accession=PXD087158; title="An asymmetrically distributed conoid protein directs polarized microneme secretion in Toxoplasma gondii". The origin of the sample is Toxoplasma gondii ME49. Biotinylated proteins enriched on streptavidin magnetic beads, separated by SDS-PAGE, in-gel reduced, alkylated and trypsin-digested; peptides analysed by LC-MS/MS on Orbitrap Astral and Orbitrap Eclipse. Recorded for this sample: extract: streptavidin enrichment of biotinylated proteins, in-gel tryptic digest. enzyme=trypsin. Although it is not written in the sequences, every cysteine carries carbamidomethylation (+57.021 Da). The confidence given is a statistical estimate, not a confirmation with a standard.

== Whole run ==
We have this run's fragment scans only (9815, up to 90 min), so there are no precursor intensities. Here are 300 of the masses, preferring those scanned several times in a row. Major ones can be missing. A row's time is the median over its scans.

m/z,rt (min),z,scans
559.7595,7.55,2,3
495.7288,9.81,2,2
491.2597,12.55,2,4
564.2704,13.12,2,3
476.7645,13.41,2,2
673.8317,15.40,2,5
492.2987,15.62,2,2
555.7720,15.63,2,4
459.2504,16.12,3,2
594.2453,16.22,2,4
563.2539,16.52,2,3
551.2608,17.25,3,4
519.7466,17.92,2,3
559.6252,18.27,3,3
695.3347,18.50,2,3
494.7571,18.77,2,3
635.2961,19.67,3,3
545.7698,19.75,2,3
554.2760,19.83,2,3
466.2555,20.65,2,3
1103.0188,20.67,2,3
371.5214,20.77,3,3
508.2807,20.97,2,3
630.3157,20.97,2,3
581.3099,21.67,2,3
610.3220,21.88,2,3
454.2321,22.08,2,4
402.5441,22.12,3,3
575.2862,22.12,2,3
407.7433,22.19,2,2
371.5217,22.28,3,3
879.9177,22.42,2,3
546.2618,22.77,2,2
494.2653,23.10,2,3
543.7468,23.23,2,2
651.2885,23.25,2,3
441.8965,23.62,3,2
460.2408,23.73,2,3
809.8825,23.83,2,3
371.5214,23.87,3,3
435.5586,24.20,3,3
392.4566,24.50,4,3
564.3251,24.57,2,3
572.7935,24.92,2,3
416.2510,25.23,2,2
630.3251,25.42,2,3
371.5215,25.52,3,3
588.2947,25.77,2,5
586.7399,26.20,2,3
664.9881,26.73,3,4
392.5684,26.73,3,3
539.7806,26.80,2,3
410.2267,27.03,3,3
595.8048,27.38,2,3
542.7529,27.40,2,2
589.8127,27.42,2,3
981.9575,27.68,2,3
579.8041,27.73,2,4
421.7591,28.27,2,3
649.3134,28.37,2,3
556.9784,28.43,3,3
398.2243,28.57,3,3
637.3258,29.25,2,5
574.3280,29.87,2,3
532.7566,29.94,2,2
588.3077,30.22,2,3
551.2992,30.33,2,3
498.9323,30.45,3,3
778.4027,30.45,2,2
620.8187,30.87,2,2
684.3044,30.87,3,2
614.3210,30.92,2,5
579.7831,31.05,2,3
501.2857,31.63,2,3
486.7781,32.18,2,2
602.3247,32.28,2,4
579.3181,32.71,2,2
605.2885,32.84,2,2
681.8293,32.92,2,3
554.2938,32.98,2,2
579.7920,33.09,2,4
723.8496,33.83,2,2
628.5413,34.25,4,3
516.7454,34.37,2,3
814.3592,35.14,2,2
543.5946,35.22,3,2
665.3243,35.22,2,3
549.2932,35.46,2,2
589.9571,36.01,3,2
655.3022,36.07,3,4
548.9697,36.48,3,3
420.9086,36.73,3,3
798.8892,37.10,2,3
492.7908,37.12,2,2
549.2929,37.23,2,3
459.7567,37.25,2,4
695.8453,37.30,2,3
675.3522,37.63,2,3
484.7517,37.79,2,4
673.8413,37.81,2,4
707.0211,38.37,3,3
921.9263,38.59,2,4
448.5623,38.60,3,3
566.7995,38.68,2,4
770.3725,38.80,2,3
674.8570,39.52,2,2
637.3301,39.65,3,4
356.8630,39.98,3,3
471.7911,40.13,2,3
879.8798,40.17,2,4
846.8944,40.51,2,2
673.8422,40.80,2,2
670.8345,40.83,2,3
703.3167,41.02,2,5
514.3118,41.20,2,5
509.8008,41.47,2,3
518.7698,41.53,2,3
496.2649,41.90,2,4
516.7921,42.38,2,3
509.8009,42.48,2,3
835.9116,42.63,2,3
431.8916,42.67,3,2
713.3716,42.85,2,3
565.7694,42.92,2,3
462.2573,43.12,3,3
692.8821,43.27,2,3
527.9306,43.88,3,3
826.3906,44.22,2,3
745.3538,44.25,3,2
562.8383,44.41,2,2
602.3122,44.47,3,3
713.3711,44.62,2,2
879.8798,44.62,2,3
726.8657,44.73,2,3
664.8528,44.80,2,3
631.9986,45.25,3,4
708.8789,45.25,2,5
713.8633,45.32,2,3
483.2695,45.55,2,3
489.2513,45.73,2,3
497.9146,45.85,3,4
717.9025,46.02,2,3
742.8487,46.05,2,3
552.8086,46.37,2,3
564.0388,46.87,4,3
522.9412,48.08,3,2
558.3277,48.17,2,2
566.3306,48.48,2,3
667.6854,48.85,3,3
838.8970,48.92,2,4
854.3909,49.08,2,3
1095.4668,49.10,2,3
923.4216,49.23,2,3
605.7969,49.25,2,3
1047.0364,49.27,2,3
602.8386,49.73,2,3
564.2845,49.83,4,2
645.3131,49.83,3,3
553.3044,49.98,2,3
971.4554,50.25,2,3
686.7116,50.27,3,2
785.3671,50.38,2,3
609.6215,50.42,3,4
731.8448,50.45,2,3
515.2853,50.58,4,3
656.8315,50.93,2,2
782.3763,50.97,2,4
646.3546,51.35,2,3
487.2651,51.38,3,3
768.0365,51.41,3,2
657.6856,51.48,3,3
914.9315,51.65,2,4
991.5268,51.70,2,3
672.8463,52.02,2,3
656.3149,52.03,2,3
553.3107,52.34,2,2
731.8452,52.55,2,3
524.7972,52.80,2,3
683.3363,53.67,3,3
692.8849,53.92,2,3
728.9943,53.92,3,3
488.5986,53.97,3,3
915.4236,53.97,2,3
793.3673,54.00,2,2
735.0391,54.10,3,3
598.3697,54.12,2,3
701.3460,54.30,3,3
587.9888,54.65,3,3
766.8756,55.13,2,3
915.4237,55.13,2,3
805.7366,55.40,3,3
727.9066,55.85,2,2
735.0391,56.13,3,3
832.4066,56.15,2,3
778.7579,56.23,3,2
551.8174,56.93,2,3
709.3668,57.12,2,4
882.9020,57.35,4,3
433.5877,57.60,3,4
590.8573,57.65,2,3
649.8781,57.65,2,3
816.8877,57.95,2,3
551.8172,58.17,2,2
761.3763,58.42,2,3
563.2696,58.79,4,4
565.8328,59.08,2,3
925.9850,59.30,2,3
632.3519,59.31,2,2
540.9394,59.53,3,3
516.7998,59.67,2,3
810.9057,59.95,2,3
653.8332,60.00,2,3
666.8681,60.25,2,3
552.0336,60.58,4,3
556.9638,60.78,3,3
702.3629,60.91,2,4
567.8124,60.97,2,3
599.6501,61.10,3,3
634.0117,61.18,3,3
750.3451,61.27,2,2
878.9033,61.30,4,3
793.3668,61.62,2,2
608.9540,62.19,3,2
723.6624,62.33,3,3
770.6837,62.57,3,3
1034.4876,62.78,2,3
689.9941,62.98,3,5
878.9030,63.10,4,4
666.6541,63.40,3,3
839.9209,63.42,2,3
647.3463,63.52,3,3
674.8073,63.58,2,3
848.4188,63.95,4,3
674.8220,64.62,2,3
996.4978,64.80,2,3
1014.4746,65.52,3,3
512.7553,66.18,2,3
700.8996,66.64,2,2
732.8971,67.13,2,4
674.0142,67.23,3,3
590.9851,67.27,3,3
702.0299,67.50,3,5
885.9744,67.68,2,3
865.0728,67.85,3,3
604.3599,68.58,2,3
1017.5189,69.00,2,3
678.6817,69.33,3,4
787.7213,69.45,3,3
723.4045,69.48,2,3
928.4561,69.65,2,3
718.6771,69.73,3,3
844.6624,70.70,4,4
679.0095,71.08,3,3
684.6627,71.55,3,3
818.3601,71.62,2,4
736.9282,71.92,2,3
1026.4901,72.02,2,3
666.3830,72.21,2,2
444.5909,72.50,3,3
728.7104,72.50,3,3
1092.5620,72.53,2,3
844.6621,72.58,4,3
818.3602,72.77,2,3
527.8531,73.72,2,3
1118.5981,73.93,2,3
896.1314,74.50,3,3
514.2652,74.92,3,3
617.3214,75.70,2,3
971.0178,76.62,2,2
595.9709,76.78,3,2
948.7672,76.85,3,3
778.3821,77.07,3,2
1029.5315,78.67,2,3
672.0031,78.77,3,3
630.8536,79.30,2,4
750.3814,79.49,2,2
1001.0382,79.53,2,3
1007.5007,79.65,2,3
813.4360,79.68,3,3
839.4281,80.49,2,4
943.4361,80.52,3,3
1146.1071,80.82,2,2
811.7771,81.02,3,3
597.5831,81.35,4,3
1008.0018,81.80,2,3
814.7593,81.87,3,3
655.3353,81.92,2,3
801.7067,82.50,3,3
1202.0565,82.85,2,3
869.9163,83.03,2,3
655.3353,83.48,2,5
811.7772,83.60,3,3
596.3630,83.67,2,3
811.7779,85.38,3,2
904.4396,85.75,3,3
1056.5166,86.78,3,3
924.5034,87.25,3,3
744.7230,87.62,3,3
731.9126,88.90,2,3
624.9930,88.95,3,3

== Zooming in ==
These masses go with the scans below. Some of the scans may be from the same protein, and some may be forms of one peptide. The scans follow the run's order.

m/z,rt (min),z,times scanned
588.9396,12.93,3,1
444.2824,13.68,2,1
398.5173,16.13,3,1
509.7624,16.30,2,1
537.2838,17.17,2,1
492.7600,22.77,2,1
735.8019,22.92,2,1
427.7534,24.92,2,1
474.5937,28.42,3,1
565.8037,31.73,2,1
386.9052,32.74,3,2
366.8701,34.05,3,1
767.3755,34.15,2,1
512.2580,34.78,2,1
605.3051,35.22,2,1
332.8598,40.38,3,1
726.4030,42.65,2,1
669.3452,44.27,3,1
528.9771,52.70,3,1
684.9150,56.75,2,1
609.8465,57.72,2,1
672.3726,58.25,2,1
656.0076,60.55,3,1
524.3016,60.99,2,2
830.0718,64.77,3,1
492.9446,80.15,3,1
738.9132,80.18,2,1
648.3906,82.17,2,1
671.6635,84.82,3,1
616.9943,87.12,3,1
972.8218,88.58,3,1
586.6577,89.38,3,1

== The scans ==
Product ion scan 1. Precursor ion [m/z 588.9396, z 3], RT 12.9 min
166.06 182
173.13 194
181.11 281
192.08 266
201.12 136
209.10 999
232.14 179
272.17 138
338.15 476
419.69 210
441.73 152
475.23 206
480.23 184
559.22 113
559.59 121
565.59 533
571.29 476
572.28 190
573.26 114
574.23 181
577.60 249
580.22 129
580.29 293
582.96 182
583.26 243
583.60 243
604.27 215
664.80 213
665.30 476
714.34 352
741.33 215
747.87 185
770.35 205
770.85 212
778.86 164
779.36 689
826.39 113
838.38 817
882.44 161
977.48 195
Annotated peaks: 181.11 = a2 | 209.10 = b2 | 232.14 = y2 | 338.15 = b3 | 419.69 = y8^2+ | 475.23 = y5 | 583.26 = prec-NH3^3+ | 604.27 = y6 | 664.80 = y12^2+ | 665.30 = b12-H2O^2+ | 714.34 = y13^2+ | 741.33 = y7 | 778.86 = y14^2+ | 826.39 = b7 | 838.38 = y8
Likeliest peptide: AHEVFQNTPHEGGEGR
Confidence: firm
Could also be: none in contention

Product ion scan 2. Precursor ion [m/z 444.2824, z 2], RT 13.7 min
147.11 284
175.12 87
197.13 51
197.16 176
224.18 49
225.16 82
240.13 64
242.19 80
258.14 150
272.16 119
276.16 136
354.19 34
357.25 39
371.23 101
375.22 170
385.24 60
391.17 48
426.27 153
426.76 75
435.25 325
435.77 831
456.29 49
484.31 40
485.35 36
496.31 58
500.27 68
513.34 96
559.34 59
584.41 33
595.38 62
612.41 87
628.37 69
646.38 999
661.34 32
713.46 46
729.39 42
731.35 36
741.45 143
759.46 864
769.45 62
Annotated peaks: 147.11 = y1 | 224.18 = b2-H2O | 225.16 = b2-NH3 | 242.19 = b2 | 258.14 = y2-H2O | 272.16 = internal LSA | 276.16 = y2 | 371.23 = b7^2+ | 375.22 = y3 | 385.24 = internal LSAI | 435.77 = prec-NH3^2+ | 485.35 = a5 | 496.31 = b5-NH3 | 513.34 = b5 | 559.34 = y5 | 584.41 = a6 | 595.38 = b6-NH3 | 612.41 = b6 | 628.37 = y6-H2O | 646.38 = y6 | 713.46 = a7 | 741.45 = b7 | 759.46 = y7
Likeliest peptide: KLSAIVEK
Confidence: firm
Could also be: none in contention

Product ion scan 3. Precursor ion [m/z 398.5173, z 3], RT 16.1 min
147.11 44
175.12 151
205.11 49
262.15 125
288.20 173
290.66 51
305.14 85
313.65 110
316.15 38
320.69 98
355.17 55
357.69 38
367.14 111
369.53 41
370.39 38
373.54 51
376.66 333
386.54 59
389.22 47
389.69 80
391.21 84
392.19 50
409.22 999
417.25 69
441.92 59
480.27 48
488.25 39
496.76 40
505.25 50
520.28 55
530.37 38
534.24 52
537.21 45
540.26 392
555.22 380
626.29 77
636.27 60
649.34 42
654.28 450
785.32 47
Annotated peaks: 175.12 = y1 | 205.11 = y3^2+ | 262.15 = y2 | 367.14 = internal HGGD | 391.21 = y3-H2O | 392.19 = y3-NH3 | 409.22 = y3 | 537.21 = b6-H2O | 540.26 = y4 | 555.22 = b6 | 626.29 = a7 | 636.27 = b7-H2O | 654.28 = b7 | 785.32 = b8
Likeliest peptide: STHGGDVMFSR
Confidence: firm
Could also be: none in contention

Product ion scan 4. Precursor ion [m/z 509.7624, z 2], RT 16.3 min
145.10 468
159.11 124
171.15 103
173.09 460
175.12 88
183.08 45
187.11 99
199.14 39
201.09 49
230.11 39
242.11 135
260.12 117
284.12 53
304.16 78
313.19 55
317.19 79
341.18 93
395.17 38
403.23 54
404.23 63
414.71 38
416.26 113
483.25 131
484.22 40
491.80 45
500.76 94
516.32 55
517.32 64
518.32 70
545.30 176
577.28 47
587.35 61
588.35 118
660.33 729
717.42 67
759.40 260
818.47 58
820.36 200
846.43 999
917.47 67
Annotated peaks: 145.10 = a2 | 159.11 = internal SV-CO | 173.09 = b2 | 175.12 = y1 | 187.11 = internal SV | 242.11 = b3-H2O | 260.12 = b3 | 317.19 = y3 | 341.18 = b4-H2O | 414.71 = y8-H2O^2+ | 416.26 = y4 | 500.76 = prec-H2O^2+ | 545.30 = y5 | 660.33 = y6 | 759.40 = y7 | 846.43 = y8 | 917.47 = y9
Likeliest peptide: TASVDEVAAR
Confidence: firm
Could also be: none in contention

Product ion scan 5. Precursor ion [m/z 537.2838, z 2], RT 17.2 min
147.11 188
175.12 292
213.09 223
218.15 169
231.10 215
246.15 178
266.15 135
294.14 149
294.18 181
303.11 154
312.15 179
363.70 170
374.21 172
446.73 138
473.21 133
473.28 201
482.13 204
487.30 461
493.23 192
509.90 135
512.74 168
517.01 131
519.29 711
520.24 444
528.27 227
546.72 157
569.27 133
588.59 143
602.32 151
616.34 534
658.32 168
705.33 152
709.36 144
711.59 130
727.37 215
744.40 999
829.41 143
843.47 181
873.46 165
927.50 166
Annotated peaks: 175.12 = y1 | 213.09 = b2-H2O | 231.10 = b2 | 246.15 = y2 | 312.15 = b3-H2O | 363.70 = y6-H2O^2+ | 374.21 = y3 | 487.30 = y4 | 616.34 = y5 | 727.37 = y6-NH3 | 744.40 = y6 | 843.47 = y7
Likeliest peptide: ETVQEIQAR
Confidence: firm
Could also be: none in contention

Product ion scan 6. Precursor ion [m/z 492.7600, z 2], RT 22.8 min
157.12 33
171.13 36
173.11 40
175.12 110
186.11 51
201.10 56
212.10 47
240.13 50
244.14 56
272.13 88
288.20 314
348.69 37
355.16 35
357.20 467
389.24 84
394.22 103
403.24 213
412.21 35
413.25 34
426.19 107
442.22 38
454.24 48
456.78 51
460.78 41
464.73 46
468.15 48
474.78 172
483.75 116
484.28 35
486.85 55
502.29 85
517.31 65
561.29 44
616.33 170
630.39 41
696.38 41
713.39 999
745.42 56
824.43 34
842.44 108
Annotated peaks: 175.12 = y1 | 212.10 = internal PN | 288.20 = y2 | 348.69 = y6-NH3^2+ | 357.20 = y6^2+ | 403.24 = y3 | 483.75 = prec-H2O^2+ | 484.28 = y4-H2O | 502.29 = y4 | 616.33 = y5 | 713.39 = y6 | 824.43 = y7-H2O | 842.44 = y7
Likeliest peptide: AAEPNVDIR
Confidence: firm
Could also be: none in contention

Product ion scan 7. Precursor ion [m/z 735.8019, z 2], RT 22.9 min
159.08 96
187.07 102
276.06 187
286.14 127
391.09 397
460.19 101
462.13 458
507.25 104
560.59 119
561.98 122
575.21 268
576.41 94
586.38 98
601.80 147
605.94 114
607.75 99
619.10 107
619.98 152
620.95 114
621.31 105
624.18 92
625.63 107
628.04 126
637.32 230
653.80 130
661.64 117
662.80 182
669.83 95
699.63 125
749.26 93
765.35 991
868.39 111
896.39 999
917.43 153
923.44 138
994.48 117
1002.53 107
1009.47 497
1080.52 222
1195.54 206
Annotated peaks: 159.08 = internal SA | 187.07 = internal DA | 276.06 = b2 | 391.09 = b3 | 460.19 = internal CDAL | 462.13 = b4 | 507.25 = y5 | 575.21 = b5 | 765.35 = y8 | 896.39 = y9 | 1009.47 = y10 | 1080.52 = y11 | 1195.54 = y12
Likeliest peptide: DCDALMGSNSSSAR
Confidence: good
Could also be: none in contention

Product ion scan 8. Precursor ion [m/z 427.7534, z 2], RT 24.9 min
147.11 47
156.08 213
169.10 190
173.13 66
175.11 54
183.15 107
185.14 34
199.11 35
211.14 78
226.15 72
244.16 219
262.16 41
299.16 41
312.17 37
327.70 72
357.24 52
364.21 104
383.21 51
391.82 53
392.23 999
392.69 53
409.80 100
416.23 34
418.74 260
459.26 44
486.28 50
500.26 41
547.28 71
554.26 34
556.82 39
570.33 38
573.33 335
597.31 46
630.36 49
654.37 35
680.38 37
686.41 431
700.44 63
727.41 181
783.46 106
Annotated peaks: 169.10 = b2 | 226.15 = y2-H2O | 244.16 = y2 | 392.23 = y7^2+ | 573.33 = y5 | 686.41 = y6 | 783.46 = y7
Likeliest peptide: APISELPK
Confidence: firm
Could also be: none in contention

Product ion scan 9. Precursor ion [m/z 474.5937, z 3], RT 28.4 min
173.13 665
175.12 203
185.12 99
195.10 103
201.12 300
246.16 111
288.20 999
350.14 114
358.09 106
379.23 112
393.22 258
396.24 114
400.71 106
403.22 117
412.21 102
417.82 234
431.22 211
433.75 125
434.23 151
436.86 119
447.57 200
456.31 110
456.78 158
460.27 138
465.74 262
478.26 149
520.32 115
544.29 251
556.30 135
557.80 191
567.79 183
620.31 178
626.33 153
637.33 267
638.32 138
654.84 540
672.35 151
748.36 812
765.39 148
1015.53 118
Annotated peaks: 175.12 = y1 | 288.20 = y2 | 350.14 = internal YAD | 393.22 = b7^2+ | 431.22 = internal GHVH | 544.29 = b5 | 557.80 = y9^2+ | 567.79 = b10^2+ | 620.31 = y5-NH3 | 626.33 = y10^2+ | 637.33 = y5 | 654.84 = y11^2+ | 748.36 = y6-NH3 | 765.39 = y6 | 1015.53 = y8
Likeliest peptide: IGHVHIQYADIR
Confidence: firm
Could also be: none in contention

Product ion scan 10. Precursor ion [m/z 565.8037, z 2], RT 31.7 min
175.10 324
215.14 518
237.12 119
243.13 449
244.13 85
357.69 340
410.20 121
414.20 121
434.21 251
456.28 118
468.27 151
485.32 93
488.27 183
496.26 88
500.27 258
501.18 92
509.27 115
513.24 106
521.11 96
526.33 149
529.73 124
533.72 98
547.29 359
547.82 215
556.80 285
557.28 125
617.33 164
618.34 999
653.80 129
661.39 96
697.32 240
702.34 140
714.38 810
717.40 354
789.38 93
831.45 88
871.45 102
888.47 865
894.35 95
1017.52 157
Annotated peaks: 215.14 = a2 | 243.13 = b2 | 414.20 = b4 | 434.21 = y3 | 556.80 = prec-H2O^2+ | 618.34 = y5 | 717.40 = y6 | 831.45 = y7 | 871.45 = y8-NH3 | 888.47 = y8 | 1017.52 = y9
Likeliest peptide: LEGNVALVCR
Confidence: firm
Could also be: none in contention

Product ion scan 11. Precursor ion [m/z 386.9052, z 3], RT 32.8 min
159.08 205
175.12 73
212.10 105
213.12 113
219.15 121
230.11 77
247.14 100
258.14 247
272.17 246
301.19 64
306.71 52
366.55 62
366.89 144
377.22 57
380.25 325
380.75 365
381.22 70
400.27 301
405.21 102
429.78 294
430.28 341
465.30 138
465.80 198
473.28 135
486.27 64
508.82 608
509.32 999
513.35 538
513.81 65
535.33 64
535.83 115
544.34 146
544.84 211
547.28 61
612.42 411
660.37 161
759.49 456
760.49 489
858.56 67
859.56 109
Annotated peaks: 159.08 = internal AS | 175.12 = y1 | 212.10 = b3-H2O | 219.15 = internal VF-CO | 230.11 = b3 | 247.14 = internal VF | 258.14 = internal SAV | 272.17 = y2 | 306.71 = y5^2+ | 380.25 = y6^2+ | 400.27 = y3 | 405.21 = internal SAVF | 429.78 = y7^2+ | 465.30 = y8^2+ | 508.82 = y9^2+ | 513.35 = y4 | 535.33 = y10-H2O^2+ | 544.34 = y10^2+ | 547.28 = b6 | 612.42 = y5 | 759.49 = y6 | 858.56 = y7
Likeliest peptide: AASAVFVLKPR
Confidence: firm
Could also be: none in contention

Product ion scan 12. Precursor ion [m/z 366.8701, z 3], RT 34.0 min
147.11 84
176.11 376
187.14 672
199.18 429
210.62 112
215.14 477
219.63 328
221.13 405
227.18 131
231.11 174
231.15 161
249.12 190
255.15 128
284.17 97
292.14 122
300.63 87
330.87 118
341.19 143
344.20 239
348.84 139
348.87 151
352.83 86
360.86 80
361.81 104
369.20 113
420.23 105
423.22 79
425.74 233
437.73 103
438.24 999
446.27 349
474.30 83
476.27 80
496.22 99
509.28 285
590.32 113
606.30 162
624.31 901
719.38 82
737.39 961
Annotated peaks: 147.11 = y1 | 187.14 = internal TL-CO | 199.18 = internal LL-CO | 215.14 = internal TL | 219.63 = y4^2+ | 221.13 = a2 | 227.18 = internal LL | 231.11 = b2-H2O | 249.12 = b2 | 255.15 = y5^2+ | 284.17 = y2 | 292.14 = internal PGH | 341.19 = y3 | 344.20 = b3-H2O | 369.20 = y7^2+ | 420.23 = y4-H2O | 425.74 = y8^2+ | 438.24 = y4 | 476.27 = y9^2+ | 509.28 = y5 | 590.32 = b5 | 606.30 = y6-H2O | 624.31 = y6 | 719.38 = y7-H2O | 737.39 = y7
Likeliest peptide: FTLLDAPGHK
Confidence: firm
Could also be: none in contention

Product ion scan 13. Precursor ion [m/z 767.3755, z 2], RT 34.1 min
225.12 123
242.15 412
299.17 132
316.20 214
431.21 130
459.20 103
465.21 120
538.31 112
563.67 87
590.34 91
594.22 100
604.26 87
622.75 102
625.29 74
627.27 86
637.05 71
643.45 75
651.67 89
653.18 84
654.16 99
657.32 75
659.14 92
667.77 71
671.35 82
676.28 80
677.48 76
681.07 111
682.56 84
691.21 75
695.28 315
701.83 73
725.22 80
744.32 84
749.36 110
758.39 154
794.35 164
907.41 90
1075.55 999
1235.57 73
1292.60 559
Annotated peaks: 225.12 = b2-NH3 | 242.15 = b2 | 299.17 = b3 | 431.21 = a4 | 459.20 = b4 | 465.21 = y4 | 701.83 = y13-H2O^2+ | 1075.55 = y10 | 1235.57 = y11 | 1292.60 = y12
Likeliest peptide: IQGCPALVTEACSK
Confidence: good
Could also be: none in contention

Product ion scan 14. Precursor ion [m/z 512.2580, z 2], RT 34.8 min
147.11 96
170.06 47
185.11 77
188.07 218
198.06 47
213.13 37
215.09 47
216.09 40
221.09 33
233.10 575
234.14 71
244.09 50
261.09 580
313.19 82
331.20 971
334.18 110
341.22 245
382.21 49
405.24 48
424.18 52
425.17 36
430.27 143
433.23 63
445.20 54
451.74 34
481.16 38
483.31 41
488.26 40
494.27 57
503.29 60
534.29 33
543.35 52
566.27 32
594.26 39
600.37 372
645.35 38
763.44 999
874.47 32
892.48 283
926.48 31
Annotated peaks: 147.11 = y1 | 215.09 = b2-H2O | 233.10 = b2 | 874.47 = y8-H2O | 892.48 = y8
Likeliest peptide: MTSVGMNRK
Confidence: good
Could also be: none in contention
Likely interfering peptide: MEYGLVPSK [z=2] - 261.09 = b2 | 331.20 = y3 | 430.27 = y4 | 543.35 = y5 | 594.26 = b5 | 600.37 = y6 | 763.44 = y7

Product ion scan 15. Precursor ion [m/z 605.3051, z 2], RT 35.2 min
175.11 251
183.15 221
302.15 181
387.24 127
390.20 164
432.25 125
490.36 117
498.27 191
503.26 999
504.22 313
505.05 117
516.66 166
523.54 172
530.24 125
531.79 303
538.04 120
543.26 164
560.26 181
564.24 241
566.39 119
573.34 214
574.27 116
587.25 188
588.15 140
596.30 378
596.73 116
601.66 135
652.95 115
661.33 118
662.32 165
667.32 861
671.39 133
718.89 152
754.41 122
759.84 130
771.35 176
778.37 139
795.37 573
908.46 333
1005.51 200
Annotated peaks: 302.15 = b3 | 503.26 = y9^2+ | 596.30 = prec-H2O^2+ | 667.32 = y6 | 795.37 = y7 | 908.46 = y8 | 1005.51 = y9
Likeliest peptide: FGPLQYNGASR
Confidence: good
Could also be: none in contention

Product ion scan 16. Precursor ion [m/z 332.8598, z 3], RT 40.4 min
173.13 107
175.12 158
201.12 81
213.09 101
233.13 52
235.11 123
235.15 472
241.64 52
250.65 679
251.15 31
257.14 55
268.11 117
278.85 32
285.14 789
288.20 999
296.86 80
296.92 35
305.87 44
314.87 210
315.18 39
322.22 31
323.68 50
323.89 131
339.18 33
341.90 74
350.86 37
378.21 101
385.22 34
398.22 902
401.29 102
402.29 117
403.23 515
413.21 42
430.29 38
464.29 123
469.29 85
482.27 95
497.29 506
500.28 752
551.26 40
Annotated peaks: 175.12 = y1 | 213.09 = internal PD | 241.64 = y4-H2O^2+ | 250.65 = y4^2+ | 251.15 = internal HI | 257.14 = a2 | 285.14 = b2 | 288.20 = y2 | 385.22 = y3-H2O | 398.22 = b3 | 403.23 = y3 | 469.29 = a4 | 482.27 = y4-H2O | 497.29 = b4 | 500.28 = y4
Likeliest peptide: FHIVPDLR
Confidence: firm
Could also be: none in contention

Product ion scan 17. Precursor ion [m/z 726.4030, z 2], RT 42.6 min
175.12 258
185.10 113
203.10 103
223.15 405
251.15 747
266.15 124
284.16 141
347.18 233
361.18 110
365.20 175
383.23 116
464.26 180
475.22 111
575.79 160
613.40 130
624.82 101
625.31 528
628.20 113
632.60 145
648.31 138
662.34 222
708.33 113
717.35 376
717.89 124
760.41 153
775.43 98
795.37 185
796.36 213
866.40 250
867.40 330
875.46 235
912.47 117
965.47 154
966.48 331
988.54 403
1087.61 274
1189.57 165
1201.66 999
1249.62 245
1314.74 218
Annotated peaks: 223.15 = a2 | 251.15 = b2 | 347.18 = b3-H2O | 365.20 = b3 | 464.26 = b4 | 717.89 = prec-NH3^2+ | 875.46 = y8 | 988.54 = y9 | 1087.61 = y10 | 1201.66 = y11 | 1314.74 = y12
Likeliest peptide: HLNVLDTAIQTAR
Confidence: good
Could also be: none in contention

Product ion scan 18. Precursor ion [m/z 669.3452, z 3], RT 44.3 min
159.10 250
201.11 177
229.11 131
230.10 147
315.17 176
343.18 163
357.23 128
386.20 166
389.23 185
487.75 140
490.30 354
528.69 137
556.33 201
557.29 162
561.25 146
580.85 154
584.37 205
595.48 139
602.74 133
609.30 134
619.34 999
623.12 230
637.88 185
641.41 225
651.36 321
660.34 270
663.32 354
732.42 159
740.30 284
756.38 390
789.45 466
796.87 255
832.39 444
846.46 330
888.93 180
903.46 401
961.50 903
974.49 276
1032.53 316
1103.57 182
Annotated peaks: 343.18 = b6^2+ | 487.75 = b9^2+ | 490.30 = y4 | 609.30 = b12^2+ | 619.34 = y5 | 732.42 = y6 | 756.38 = b7 | 789.45 = y7 | 846.46 = y8 | 903.46 = b8 | 961.50 = y9 | 974.49 = b9 | 1032.53 = y10 | 1103.57 = y11
Likeliest peptide: LKENAEAFAAN(deam)GGIETTIR
Confidence: firm
Could also be: none in contention

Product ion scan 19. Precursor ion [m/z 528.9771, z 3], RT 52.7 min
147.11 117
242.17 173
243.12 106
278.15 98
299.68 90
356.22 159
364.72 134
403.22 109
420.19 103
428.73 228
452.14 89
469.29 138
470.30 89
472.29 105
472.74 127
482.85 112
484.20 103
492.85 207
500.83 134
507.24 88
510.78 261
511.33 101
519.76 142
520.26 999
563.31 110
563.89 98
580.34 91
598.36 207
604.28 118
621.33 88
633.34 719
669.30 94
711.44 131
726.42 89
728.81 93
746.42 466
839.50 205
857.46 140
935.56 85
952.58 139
Annotated peaks: 147.11 = y1 | 278.15 = y2 | 299.68 = b5^2+ | 356.22 = b6^2+ | 520.26 = y5 | 598.36 = b5 | 633.34 = y6 | 711.44 = b6 | 746.42 = y7 | 839.50 = b7 | 857.46 = y8-NH3 | 935.56 = b8-NH3 | 952.58 = b8
Likeliest peptide: LKQVELQLLGNAMK
Confidence: firm
Could also be: none in contention

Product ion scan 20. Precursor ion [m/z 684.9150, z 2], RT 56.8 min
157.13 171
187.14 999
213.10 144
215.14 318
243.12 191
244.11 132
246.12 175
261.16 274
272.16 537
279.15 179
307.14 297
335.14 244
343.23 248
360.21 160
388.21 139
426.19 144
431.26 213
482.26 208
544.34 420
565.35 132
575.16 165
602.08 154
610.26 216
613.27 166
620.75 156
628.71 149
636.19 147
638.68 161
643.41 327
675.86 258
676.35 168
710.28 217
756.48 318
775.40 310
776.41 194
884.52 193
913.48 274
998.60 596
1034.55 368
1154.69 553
Annotated peaks: 187.14 = a2 | 215.14 = b2 | 261.16 = y2 | 272.16 = b3 | 431.26 = y4 | 643.41 = y6 | 998.60 = y9 | 1154.69 = y11
Likeliest peptide: TLGVNQLVIAVNK
Confidence: firm
Could also be: none in contention

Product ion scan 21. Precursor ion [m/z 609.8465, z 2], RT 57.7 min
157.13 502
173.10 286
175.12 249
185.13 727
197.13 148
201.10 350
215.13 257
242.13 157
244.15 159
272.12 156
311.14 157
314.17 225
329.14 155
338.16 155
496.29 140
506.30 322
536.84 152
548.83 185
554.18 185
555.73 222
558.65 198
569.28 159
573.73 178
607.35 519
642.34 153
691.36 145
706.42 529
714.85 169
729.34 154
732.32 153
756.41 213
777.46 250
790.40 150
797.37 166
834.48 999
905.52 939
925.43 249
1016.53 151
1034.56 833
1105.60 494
Annotated peaks: 175.12 = y1 | 185.13 = b2 | 272.12 = internal AEA | 314.17 = b3 | 607.35 = y5 | 706.42 = y6 | 777.46 = y7 | 834.48 = y8 | 905.52 = y9 | 1034.56 = y10 | 1105.60 = y11
Likeliest peptide: IAEAGAVTALFR
Confidence: firm
Could also be: none in contention

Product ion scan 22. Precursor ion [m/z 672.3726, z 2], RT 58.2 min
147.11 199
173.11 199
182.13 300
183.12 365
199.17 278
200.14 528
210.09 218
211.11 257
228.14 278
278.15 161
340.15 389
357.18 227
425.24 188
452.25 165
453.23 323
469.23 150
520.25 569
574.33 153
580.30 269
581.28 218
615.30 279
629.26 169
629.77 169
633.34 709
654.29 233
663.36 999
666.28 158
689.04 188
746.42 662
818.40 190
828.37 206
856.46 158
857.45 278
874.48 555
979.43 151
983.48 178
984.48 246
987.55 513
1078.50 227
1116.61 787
Compared with scan 19, this peptide measures about 241.18 Da lighter. The peaks in common include that scan's y2, y6 and y7. Moved by the same mass: scan 19's b5 to 357.18 (b3 here).
Annotated peaks: 200.14 = a2 | 228.14 = b2 | 278.15 = y2 | 340.15 = b3-NH3 | 357.18 = b3 | 452.25 = b4-H2O | 453.23 = b4-NH3 | 580.30 = b5-H2O | 581.28 = b5-NH3 | 633.34 = y6 | 663.36 = prec-H2O^2+ | 746.42 = y7 | 857.45 = y8-NH3 | 874.48 = y8 | 1116.61 = y10
Likeliest peptide: QVELQLLGNAMK
Confidence: firm
Could also be: none in contention

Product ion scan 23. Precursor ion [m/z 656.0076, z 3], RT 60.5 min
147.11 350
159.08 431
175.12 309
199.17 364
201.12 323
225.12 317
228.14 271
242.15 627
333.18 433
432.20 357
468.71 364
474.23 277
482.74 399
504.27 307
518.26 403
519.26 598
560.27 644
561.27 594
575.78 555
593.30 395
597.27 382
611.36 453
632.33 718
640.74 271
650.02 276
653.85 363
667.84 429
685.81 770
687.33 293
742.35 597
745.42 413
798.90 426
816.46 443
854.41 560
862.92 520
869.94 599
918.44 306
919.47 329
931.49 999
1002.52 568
Annotated peaks: 147.11 = y1 | 333.18 = y3 | 474.23 = b9-NH3^2+ | 482.74 = b9^2+ | 518.26 = b10^2+ | 519.26 = y4 | 575.78 = b11^2+ | 593.30 = b6 | 632.33 = y5 | 667.84 = b13^2+ | 745.42 = y6 | 816.46 = y7 | 869.94 = y15^2+ | 919.47 = y16^2+ | 931.49 = y8 | 1002.52 = y9
Likeliest peptide: GAVDHLKNEADALLWGEK
Confidence: firm
Could also be: none in contention

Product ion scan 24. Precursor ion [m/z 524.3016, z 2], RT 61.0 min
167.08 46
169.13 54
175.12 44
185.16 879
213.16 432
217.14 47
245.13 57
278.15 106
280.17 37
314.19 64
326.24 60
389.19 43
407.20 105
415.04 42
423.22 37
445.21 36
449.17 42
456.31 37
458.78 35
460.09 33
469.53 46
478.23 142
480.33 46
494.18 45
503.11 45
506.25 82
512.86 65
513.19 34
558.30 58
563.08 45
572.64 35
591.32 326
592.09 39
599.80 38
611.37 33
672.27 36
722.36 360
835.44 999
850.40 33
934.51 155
Annotated peaks: 185.16 = a2 | 213.16 = b2 | 217.14 = internal LM-CO | 245.13 = internal LM | 278.15 = y2 | 326.24 = b3 | 389.19 = y3-H2O | 407.20 = y3 | 445.21 = internal MLAE | 478.23 = y4 | 591.32 = y5 | 722.36 = y6 | 835.44 = y7 | 934.51 = y8
Likeliest peptide: LVLMLAEMK
Confidence: firm
Could also be: none in contention

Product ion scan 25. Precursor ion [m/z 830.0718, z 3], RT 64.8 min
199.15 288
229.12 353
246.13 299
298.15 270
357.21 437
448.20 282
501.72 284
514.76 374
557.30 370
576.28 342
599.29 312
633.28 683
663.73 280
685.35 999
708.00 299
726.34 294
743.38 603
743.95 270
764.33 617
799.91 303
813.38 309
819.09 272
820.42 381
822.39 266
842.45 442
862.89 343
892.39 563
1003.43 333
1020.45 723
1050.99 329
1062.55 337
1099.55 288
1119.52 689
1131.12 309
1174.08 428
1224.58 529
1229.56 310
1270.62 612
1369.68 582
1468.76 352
Annotated peaks: 229.12 = internal VE | 501.72 = y9-H2O^2+ | 514.76 = b9^2+ | 557.30 = b5 | 685.35 = b13^2+ | 743.38 = b6 | 764.33 = y7 | 842.45 = b7 | 892.39 = y8 | 1003.43 = y9-NH3 | 1020.45 = y9 | 1099.55 = b10 | 1119.52 = y10 | 1270.62 = b12 | 1369.68 = b13 | 1468.76 = b14
Likeliest peptide: SRVDVWVEGAGNVVQQMGQDASR
Confidence: firm
Could also be: none in contention

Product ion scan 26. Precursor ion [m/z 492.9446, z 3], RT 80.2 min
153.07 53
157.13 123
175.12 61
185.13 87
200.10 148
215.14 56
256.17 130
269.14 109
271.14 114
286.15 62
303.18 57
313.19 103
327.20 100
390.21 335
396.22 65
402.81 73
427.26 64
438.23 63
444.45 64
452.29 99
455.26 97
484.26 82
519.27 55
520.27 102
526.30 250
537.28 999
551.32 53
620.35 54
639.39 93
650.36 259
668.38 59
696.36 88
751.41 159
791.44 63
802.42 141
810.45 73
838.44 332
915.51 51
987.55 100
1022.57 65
Annotated peaks: 157.13 = internal AL-CO | 175.12 = y1 | 185.13 = internal AL | 200.10 = internal AQ | 215.14 = internal TL | 256.17 = b3 | 269.14 = y4^2+ | 271.14 = internal AQA | 286.15 = y2-NH3 | 303.18 = y2 | 313.19 = internal LAQ | 327.20 = b4 | 390.21 = y3 | 427.26 = a5 | 438.23 = b5-NH3 | 455.26 = b5 | 519.27 = y4-H2O | 526.30 = b6 | 537.28 = y4 | 639.39 = b7 | 650.36 = y5 | 751.41 = y6 | 838.44 = y7 | 1022.57 = y9
Likeliest peptide: AALAQALSTLFSQR
Confidence: firm
Could also be: none in contention

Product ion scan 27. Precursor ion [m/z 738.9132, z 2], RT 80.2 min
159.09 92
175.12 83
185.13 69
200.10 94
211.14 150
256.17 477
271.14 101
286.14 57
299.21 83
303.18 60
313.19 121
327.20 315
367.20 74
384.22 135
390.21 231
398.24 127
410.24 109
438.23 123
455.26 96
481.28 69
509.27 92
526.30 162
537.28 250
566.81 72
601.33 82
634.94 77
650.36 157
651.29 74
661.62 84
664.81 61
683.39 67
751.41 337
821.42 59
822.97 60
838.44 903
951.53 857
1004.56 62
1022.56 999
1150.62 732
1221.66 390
Same neutral mass as scan 26, in a different charge state and at about the same time. The peaks in common include scan 26's y1, y2, y3, y4, y5, y6, y7 and y9.
Annotated peaks: 175.12 = y1 | 185.13 = internal AL | 200.10 = internal AQ | 256.17 = b3 | 271.14 = internal AQA | 299.21 = a4 | 303.18 = y2 | 313.19 = internal LAQ | 327.20 = b4 | 384.22 = internal ALAQ | 390.21 = y3 | 438.23 = b5-NH3 | 455.26 = b5 | 509.27 = b6-NH3 | 526.30 = b6 | 537.28 = y4 | 566.81 = y10-H2O^2+ | 650.36 = y5 | 751.41 = y6 | 821.42 = y7-NH3 | 838.44 = y7 | 951.53 = y8 | 1004.56 = y9-H2O | 1022.56 = y9 | 1150.62 = y10 | 1221.66 = y11
Likeliest peptide: AALAQALSTLFSQR
Confidence: firm
Could also be: none in contention

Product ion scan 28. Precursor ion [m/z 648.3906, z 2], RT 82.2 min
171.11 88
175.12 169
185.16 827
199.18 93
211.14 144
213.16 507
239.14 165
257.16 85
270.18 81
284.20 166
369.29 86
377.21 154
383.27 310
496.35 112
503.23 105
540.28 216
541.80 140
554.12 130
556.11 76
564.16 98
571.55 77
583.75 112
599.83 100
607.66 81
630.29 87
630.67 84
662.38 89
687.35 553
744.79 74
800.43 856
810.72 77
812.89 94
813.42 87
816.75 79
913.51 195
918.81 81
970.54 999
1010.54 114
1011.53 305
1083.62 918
Annotated peaks: 171.11 = internal LG | 175.12 = y1 | 185.16 = a2 | 213.16 = b2 | 284.20 = internal LLG | 377.21 = y3 | 383.27 = b4 | 496.35 = b5 | 540.28 = y4 | 687.35 = y5 | 800.43 = y6 | 913.51 = y7 | 970.54 = y8 | 1083.62 = y9
Likeliest peptide: VLLGLLFYTTR
Confidence: firm
Could also be: none in contention

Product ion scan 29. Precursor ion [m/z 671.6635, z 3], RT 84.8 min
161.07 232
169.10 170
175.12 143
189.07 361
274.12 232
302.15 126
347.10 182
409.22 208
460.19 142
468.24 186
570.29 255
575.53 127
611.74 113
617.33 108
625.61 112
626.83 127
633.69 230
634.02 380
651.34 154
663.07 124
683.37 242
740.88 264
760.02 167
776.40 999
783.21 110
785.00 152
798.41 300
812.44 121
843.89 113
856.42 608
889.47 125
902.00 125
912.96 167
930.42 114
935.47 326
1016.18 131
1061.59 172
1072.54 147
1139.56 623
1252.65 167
Annotated peaks: 161.07 = a2 | 175.12 = y1 | 189.07 = b2 | 274.12 = internal LC | 302.15 = b3 | 347.10 = internal CAD | 409.22 = y3 | 460.19 = internal LCAD | 468.24 = y7^2+ | 570.29 = y9^2+ | 626.83 = y10^2+ | 683.37 = y11^2+ | 740.88 = y12^2+ | 776.40 = y13^2+ | 798.41 = y6 | 856.42 = y14^2+ | 912.96 = y15^2+ | 935.47 = y7 | 1139.56 = y9 | 1252.65 = y10
Likeliest peptide: GMLCADLIGFHLFEYAR
Confidence: firm
Could also be: none in contention

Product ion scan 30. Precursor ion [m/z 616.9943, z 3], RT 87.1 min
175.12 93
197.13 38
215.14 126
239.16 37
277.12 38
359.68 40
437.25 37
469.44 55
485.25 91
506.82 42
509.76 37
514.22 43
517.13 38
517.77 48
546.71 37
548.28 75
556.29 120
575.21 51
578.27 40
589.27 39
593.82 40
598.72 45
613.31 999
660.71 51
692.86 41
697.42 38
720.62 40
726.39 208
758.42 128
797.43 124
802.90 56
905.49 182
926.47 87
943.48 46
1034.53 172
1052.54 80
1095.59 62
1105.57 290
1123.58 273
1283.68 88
Annotated peaks: 175.12 = y1 | 215.14 = a2 | 277.12 = internal FE | 437.25 = internal LSVH | 485.25 = y3 | 517.77 = b9-H2O^2+ | 548.28 = b5-H2O | 556.29 = y4 | 593.82 = y10^2+ | 613.31 = y5 | 726.39 = y6 | 758.42 = b7-H2O | 797.43 = y7 | 905.49 = b8-H2O | 926.47 = y8 | 1034.53 = b9-H2O | 1052.54 = b9 | 1095.59 = a10 | 1105.57 = b10-H2O | 1123.58 = b10 | 1283.68 = y11
Likeliest peptide: ELSVHPLFEALGAYFR
Confidence: firm
Could also be: none in contention

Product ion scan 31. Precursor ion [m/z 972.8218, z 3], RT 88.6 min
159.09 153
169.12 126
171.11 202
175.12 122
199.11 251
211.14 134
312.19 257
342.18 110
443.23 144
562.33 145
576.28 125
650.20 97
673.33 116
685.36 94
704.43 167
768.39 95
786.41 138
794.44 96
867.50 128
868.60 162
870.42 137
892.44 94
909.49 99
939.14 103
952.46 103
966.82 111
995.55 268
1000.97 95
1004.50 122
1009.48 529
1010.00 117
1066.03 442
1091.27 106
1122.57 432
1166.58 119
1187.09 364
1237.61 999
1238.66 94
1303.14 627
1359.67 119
Annotated peaks: 159.09 = W immonium | 171.11 = a2 | 175.12 = y1 | 199.11 = b2 | 211.14 = internal PI | 312.19 = b3 | 342.18 = internal PIM | 443.23 = b4 | 562.33 = y10^2+ | 673.33 = b6 | 685.36 = internal PIMTEL | 704.43 = y6 | 768.39 = b7-H2O | 786.41 = b7 | 867.50 = y7 | 939.14 = y24^3+ | 952.46 = y16^2+ | 966.82 = prec-H2O^3+ | 995.55 = y9 | 1000.97 = y17-NH3^2+ | 1009.48 = y17^2+ | 1066.03 = y18^2+ | 1122.57 = y19^2+ | 1187.09 = y20^2+ | 1237.61 = y21^2+ | 1238.66 = y11 | 1303.14 = y22^2+ | 1359.67 = y23^2+
Likeliest peptide: TPIMTELINSWNDYDKGAYTTTLLR
Confidence: firm
Could also be: none in contention

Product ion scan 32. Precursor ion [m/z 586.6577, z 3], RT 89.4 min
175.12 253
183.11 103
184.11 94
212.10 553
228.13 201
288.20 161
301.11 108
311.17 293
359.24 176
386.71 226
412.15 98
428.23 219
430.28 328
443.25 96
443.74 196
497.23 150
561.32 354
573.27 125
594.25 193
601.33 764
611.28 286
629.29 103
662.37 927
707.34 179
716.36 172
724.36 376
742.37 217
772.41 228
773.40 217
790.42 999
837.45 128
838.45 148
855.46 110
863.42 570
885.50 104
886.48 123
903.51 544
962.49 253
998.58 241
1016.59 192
Annotated peaks: 175.12 = y1 | 228.13 = b2 | 288.20 = y2 | 301.11 = internal NDA | 359.24 = y3 | 386.71 = y7-H2O^2+ | 430.28 = y4 | 443.25 = y8-H2O^2+ | 443.74 = y8-NH3^2+ | 561.32 = y5 | 611.28 = b7-H2O | 629.29 = b7 | 662.37 = y6 | 724.36 = b8-H2O | 742.37 = b8 | 772.41 = y7-H2O | 773.40 = y7-NH3 | 790.42 = y7 | 837.45 = b9-H2O | 855.46 = b9 | 885.50 = y8-H2O | 886.48 = y8-NH3 | 903.51 = y8 | 998.58 = y9-H2O | 1016.59 = y9
Likeliest peptide: INDAAGSIILQTMAALR
Confidence: firm
Could also be: none in contention

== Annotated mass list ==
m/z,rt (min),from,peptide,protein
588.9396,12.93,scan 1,AHEVFQNTPHEGGEGR,"26s proteasome subunit p55, putative (A0A125YZG9)"
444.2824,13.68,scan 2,KLSAIVEK,Ribonucleoside-diphosphate reductase small subunit (A0A125YW11)
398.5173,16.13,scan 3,STHGGDVMFSR,Uncharacterized protein (A0A125YR84)
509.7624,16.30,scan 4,TASVDEVAAR,Uncharacterized protein (A0A125YR84)
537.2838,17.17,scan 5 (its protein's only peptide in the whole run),ETVQEIQAR,"Ulp1 protease family, C-terminal catalytic domain-containing protein (S8G4G1) (rests on one peptide)"
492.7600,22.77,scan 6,AAEPNVDIR,Uncharacterized protein (A0A125YR84)
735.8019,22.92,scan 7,DCDALMGSNSSSAR,"Anonymous antigen-1, putative (S8ERI9)"
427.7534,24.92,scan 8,APISELPK,protein disulfide-isomerase (S8G9U7)
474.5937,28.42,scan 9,IGHVHIQYADIR,Trehalose-phosphatase (S8FBG9)
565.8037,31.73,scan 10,LEGNVALVCR,"Anonymous antigen-1, putative (S8ERI9)"
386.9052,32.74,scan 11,AASAVFVLKPR,Uncharacterized protein (A0A125YR84)
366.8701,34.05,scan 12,FTLLDAPGHK,"Elongation factor Tu, putative (A0A125YXC9)"
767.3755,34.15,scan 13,IQGCPALVTEACSK,"Anonymous antigen-1, putative (S8ERI9)"
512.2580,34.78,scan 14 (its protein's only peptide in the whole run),MTSVGMNRK,Chorein N-terminal domain-containing protein (S8ERY5) (rests on one peptide)
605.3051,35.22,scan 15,FGPLQYNGASR,Uncharacterized protein (A0A125YR84)
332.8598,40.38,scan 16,FHIVPDLR,Uncharacterized protein (A0A125YR84)
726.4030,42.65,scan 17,HLNVLDTAIQTAR,"Anonymous antigen-1, putative (S8ERI9)"
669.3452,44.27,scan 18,LKENAEAFAAN(deam)GGIETTIR,"Anonymous antigen-1, putative (S8ERI9)"
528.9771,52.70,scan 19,LKQVELQLLGNAMK,Uncharacterized protein (A0A125YR84)
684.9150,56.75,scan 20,TLGVNQLVIAVNK,"Elongation factor Tu, putative (A0A125YXC9)"
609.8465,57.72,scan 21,IAEAGAVTALFR,"Anonymous antigen-1, putative (S8ERI9)"
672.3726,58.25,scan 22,QVELQLLGNAMK,Uncharacterized protein (A0A125YR84)
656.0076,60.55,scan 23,GAVDHLKNEADALLWGEK,Uncharacterized protein (A0A125YR84)
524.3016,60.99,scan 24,LVLMLAEMK,"26s proteasome subunit p55, putative (A0A125YZG9)"
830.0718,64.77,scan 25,SRVDVWVEGAGNVVQQMGQDASR,Uncharacterized protein (A0A125YR84)
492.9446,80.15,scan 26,AALAQALSTLFSQR,Uncharacterized protein (A0A125YR84)
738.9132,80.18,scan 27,AALAQALSTLFSQR,Uncharacterized protein (A0A125YR84)
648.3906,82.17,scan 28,VLLGLLFYTTR,"Anonymous antigen-1, putative (S8ERI9)"
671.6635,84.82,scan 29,GMLCADLIGFHLFEYAR,Trehalose-phosphatase (S8FBG9)
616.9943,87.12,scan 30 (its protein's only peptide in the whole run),ELSVHPLFEALGAYFR,Threonylcarbamoyl-AMP synthase (A0A125YUK2) (rests on one peptide)
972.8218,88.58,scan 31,TPIMTELINSWNDYDKGAYTTTLLR,"Anonymous antigen-1, putative (S8ERI9)"
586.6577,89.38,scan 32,INDAAGSIILQTMAALR,Uncharacterized protein (A0A125YR84)

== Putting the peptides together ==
- Scans 1 and 24: 2 peptides of 26s proteasome subunit p55, putative (TGME49_261210, A0A125YZG9). These scans cover residues 167-175 and 352-367 of its 485 residues.
- Scans 3, 4, 6, 11, 15, 16, 19, 22, 23, 25, 26, 27 and 32: 12 peptides of Uncharacterized protein (TGME49_309600, A0A125YR84). These scans cover residues 270-280, 391-425, 430-443, 456-478, 551-560, 567-575, 595-602, 644-665 and 849-862 of its 960 residues.
- Scans 7, 10, 13, 17, 18, 21, 28 and 31: 8 peptides of Anonymous antigen-1, putative (TGME49_312630, S8ERI9). These scans cover residues 570-582, 1078-1089, 1271-1280, 1451-1464, 1790-1803, 1838-1862, 2143-2161 and 2268-2278 of its 2639 residues.
- Scans 9 and 29: 2 peptides of Trehalose-phosphatase (TGME49_297720, S8FBG9). These scans cover residues 444-460 and 495-506 of its 1222 residues.
- Scans 12 and 20: 2 peptides of Elongation factor Tu, putative (TGME49_320570, A0A125YXC9). These scans cover residues 229-238 and 284-296 of its 586 residues.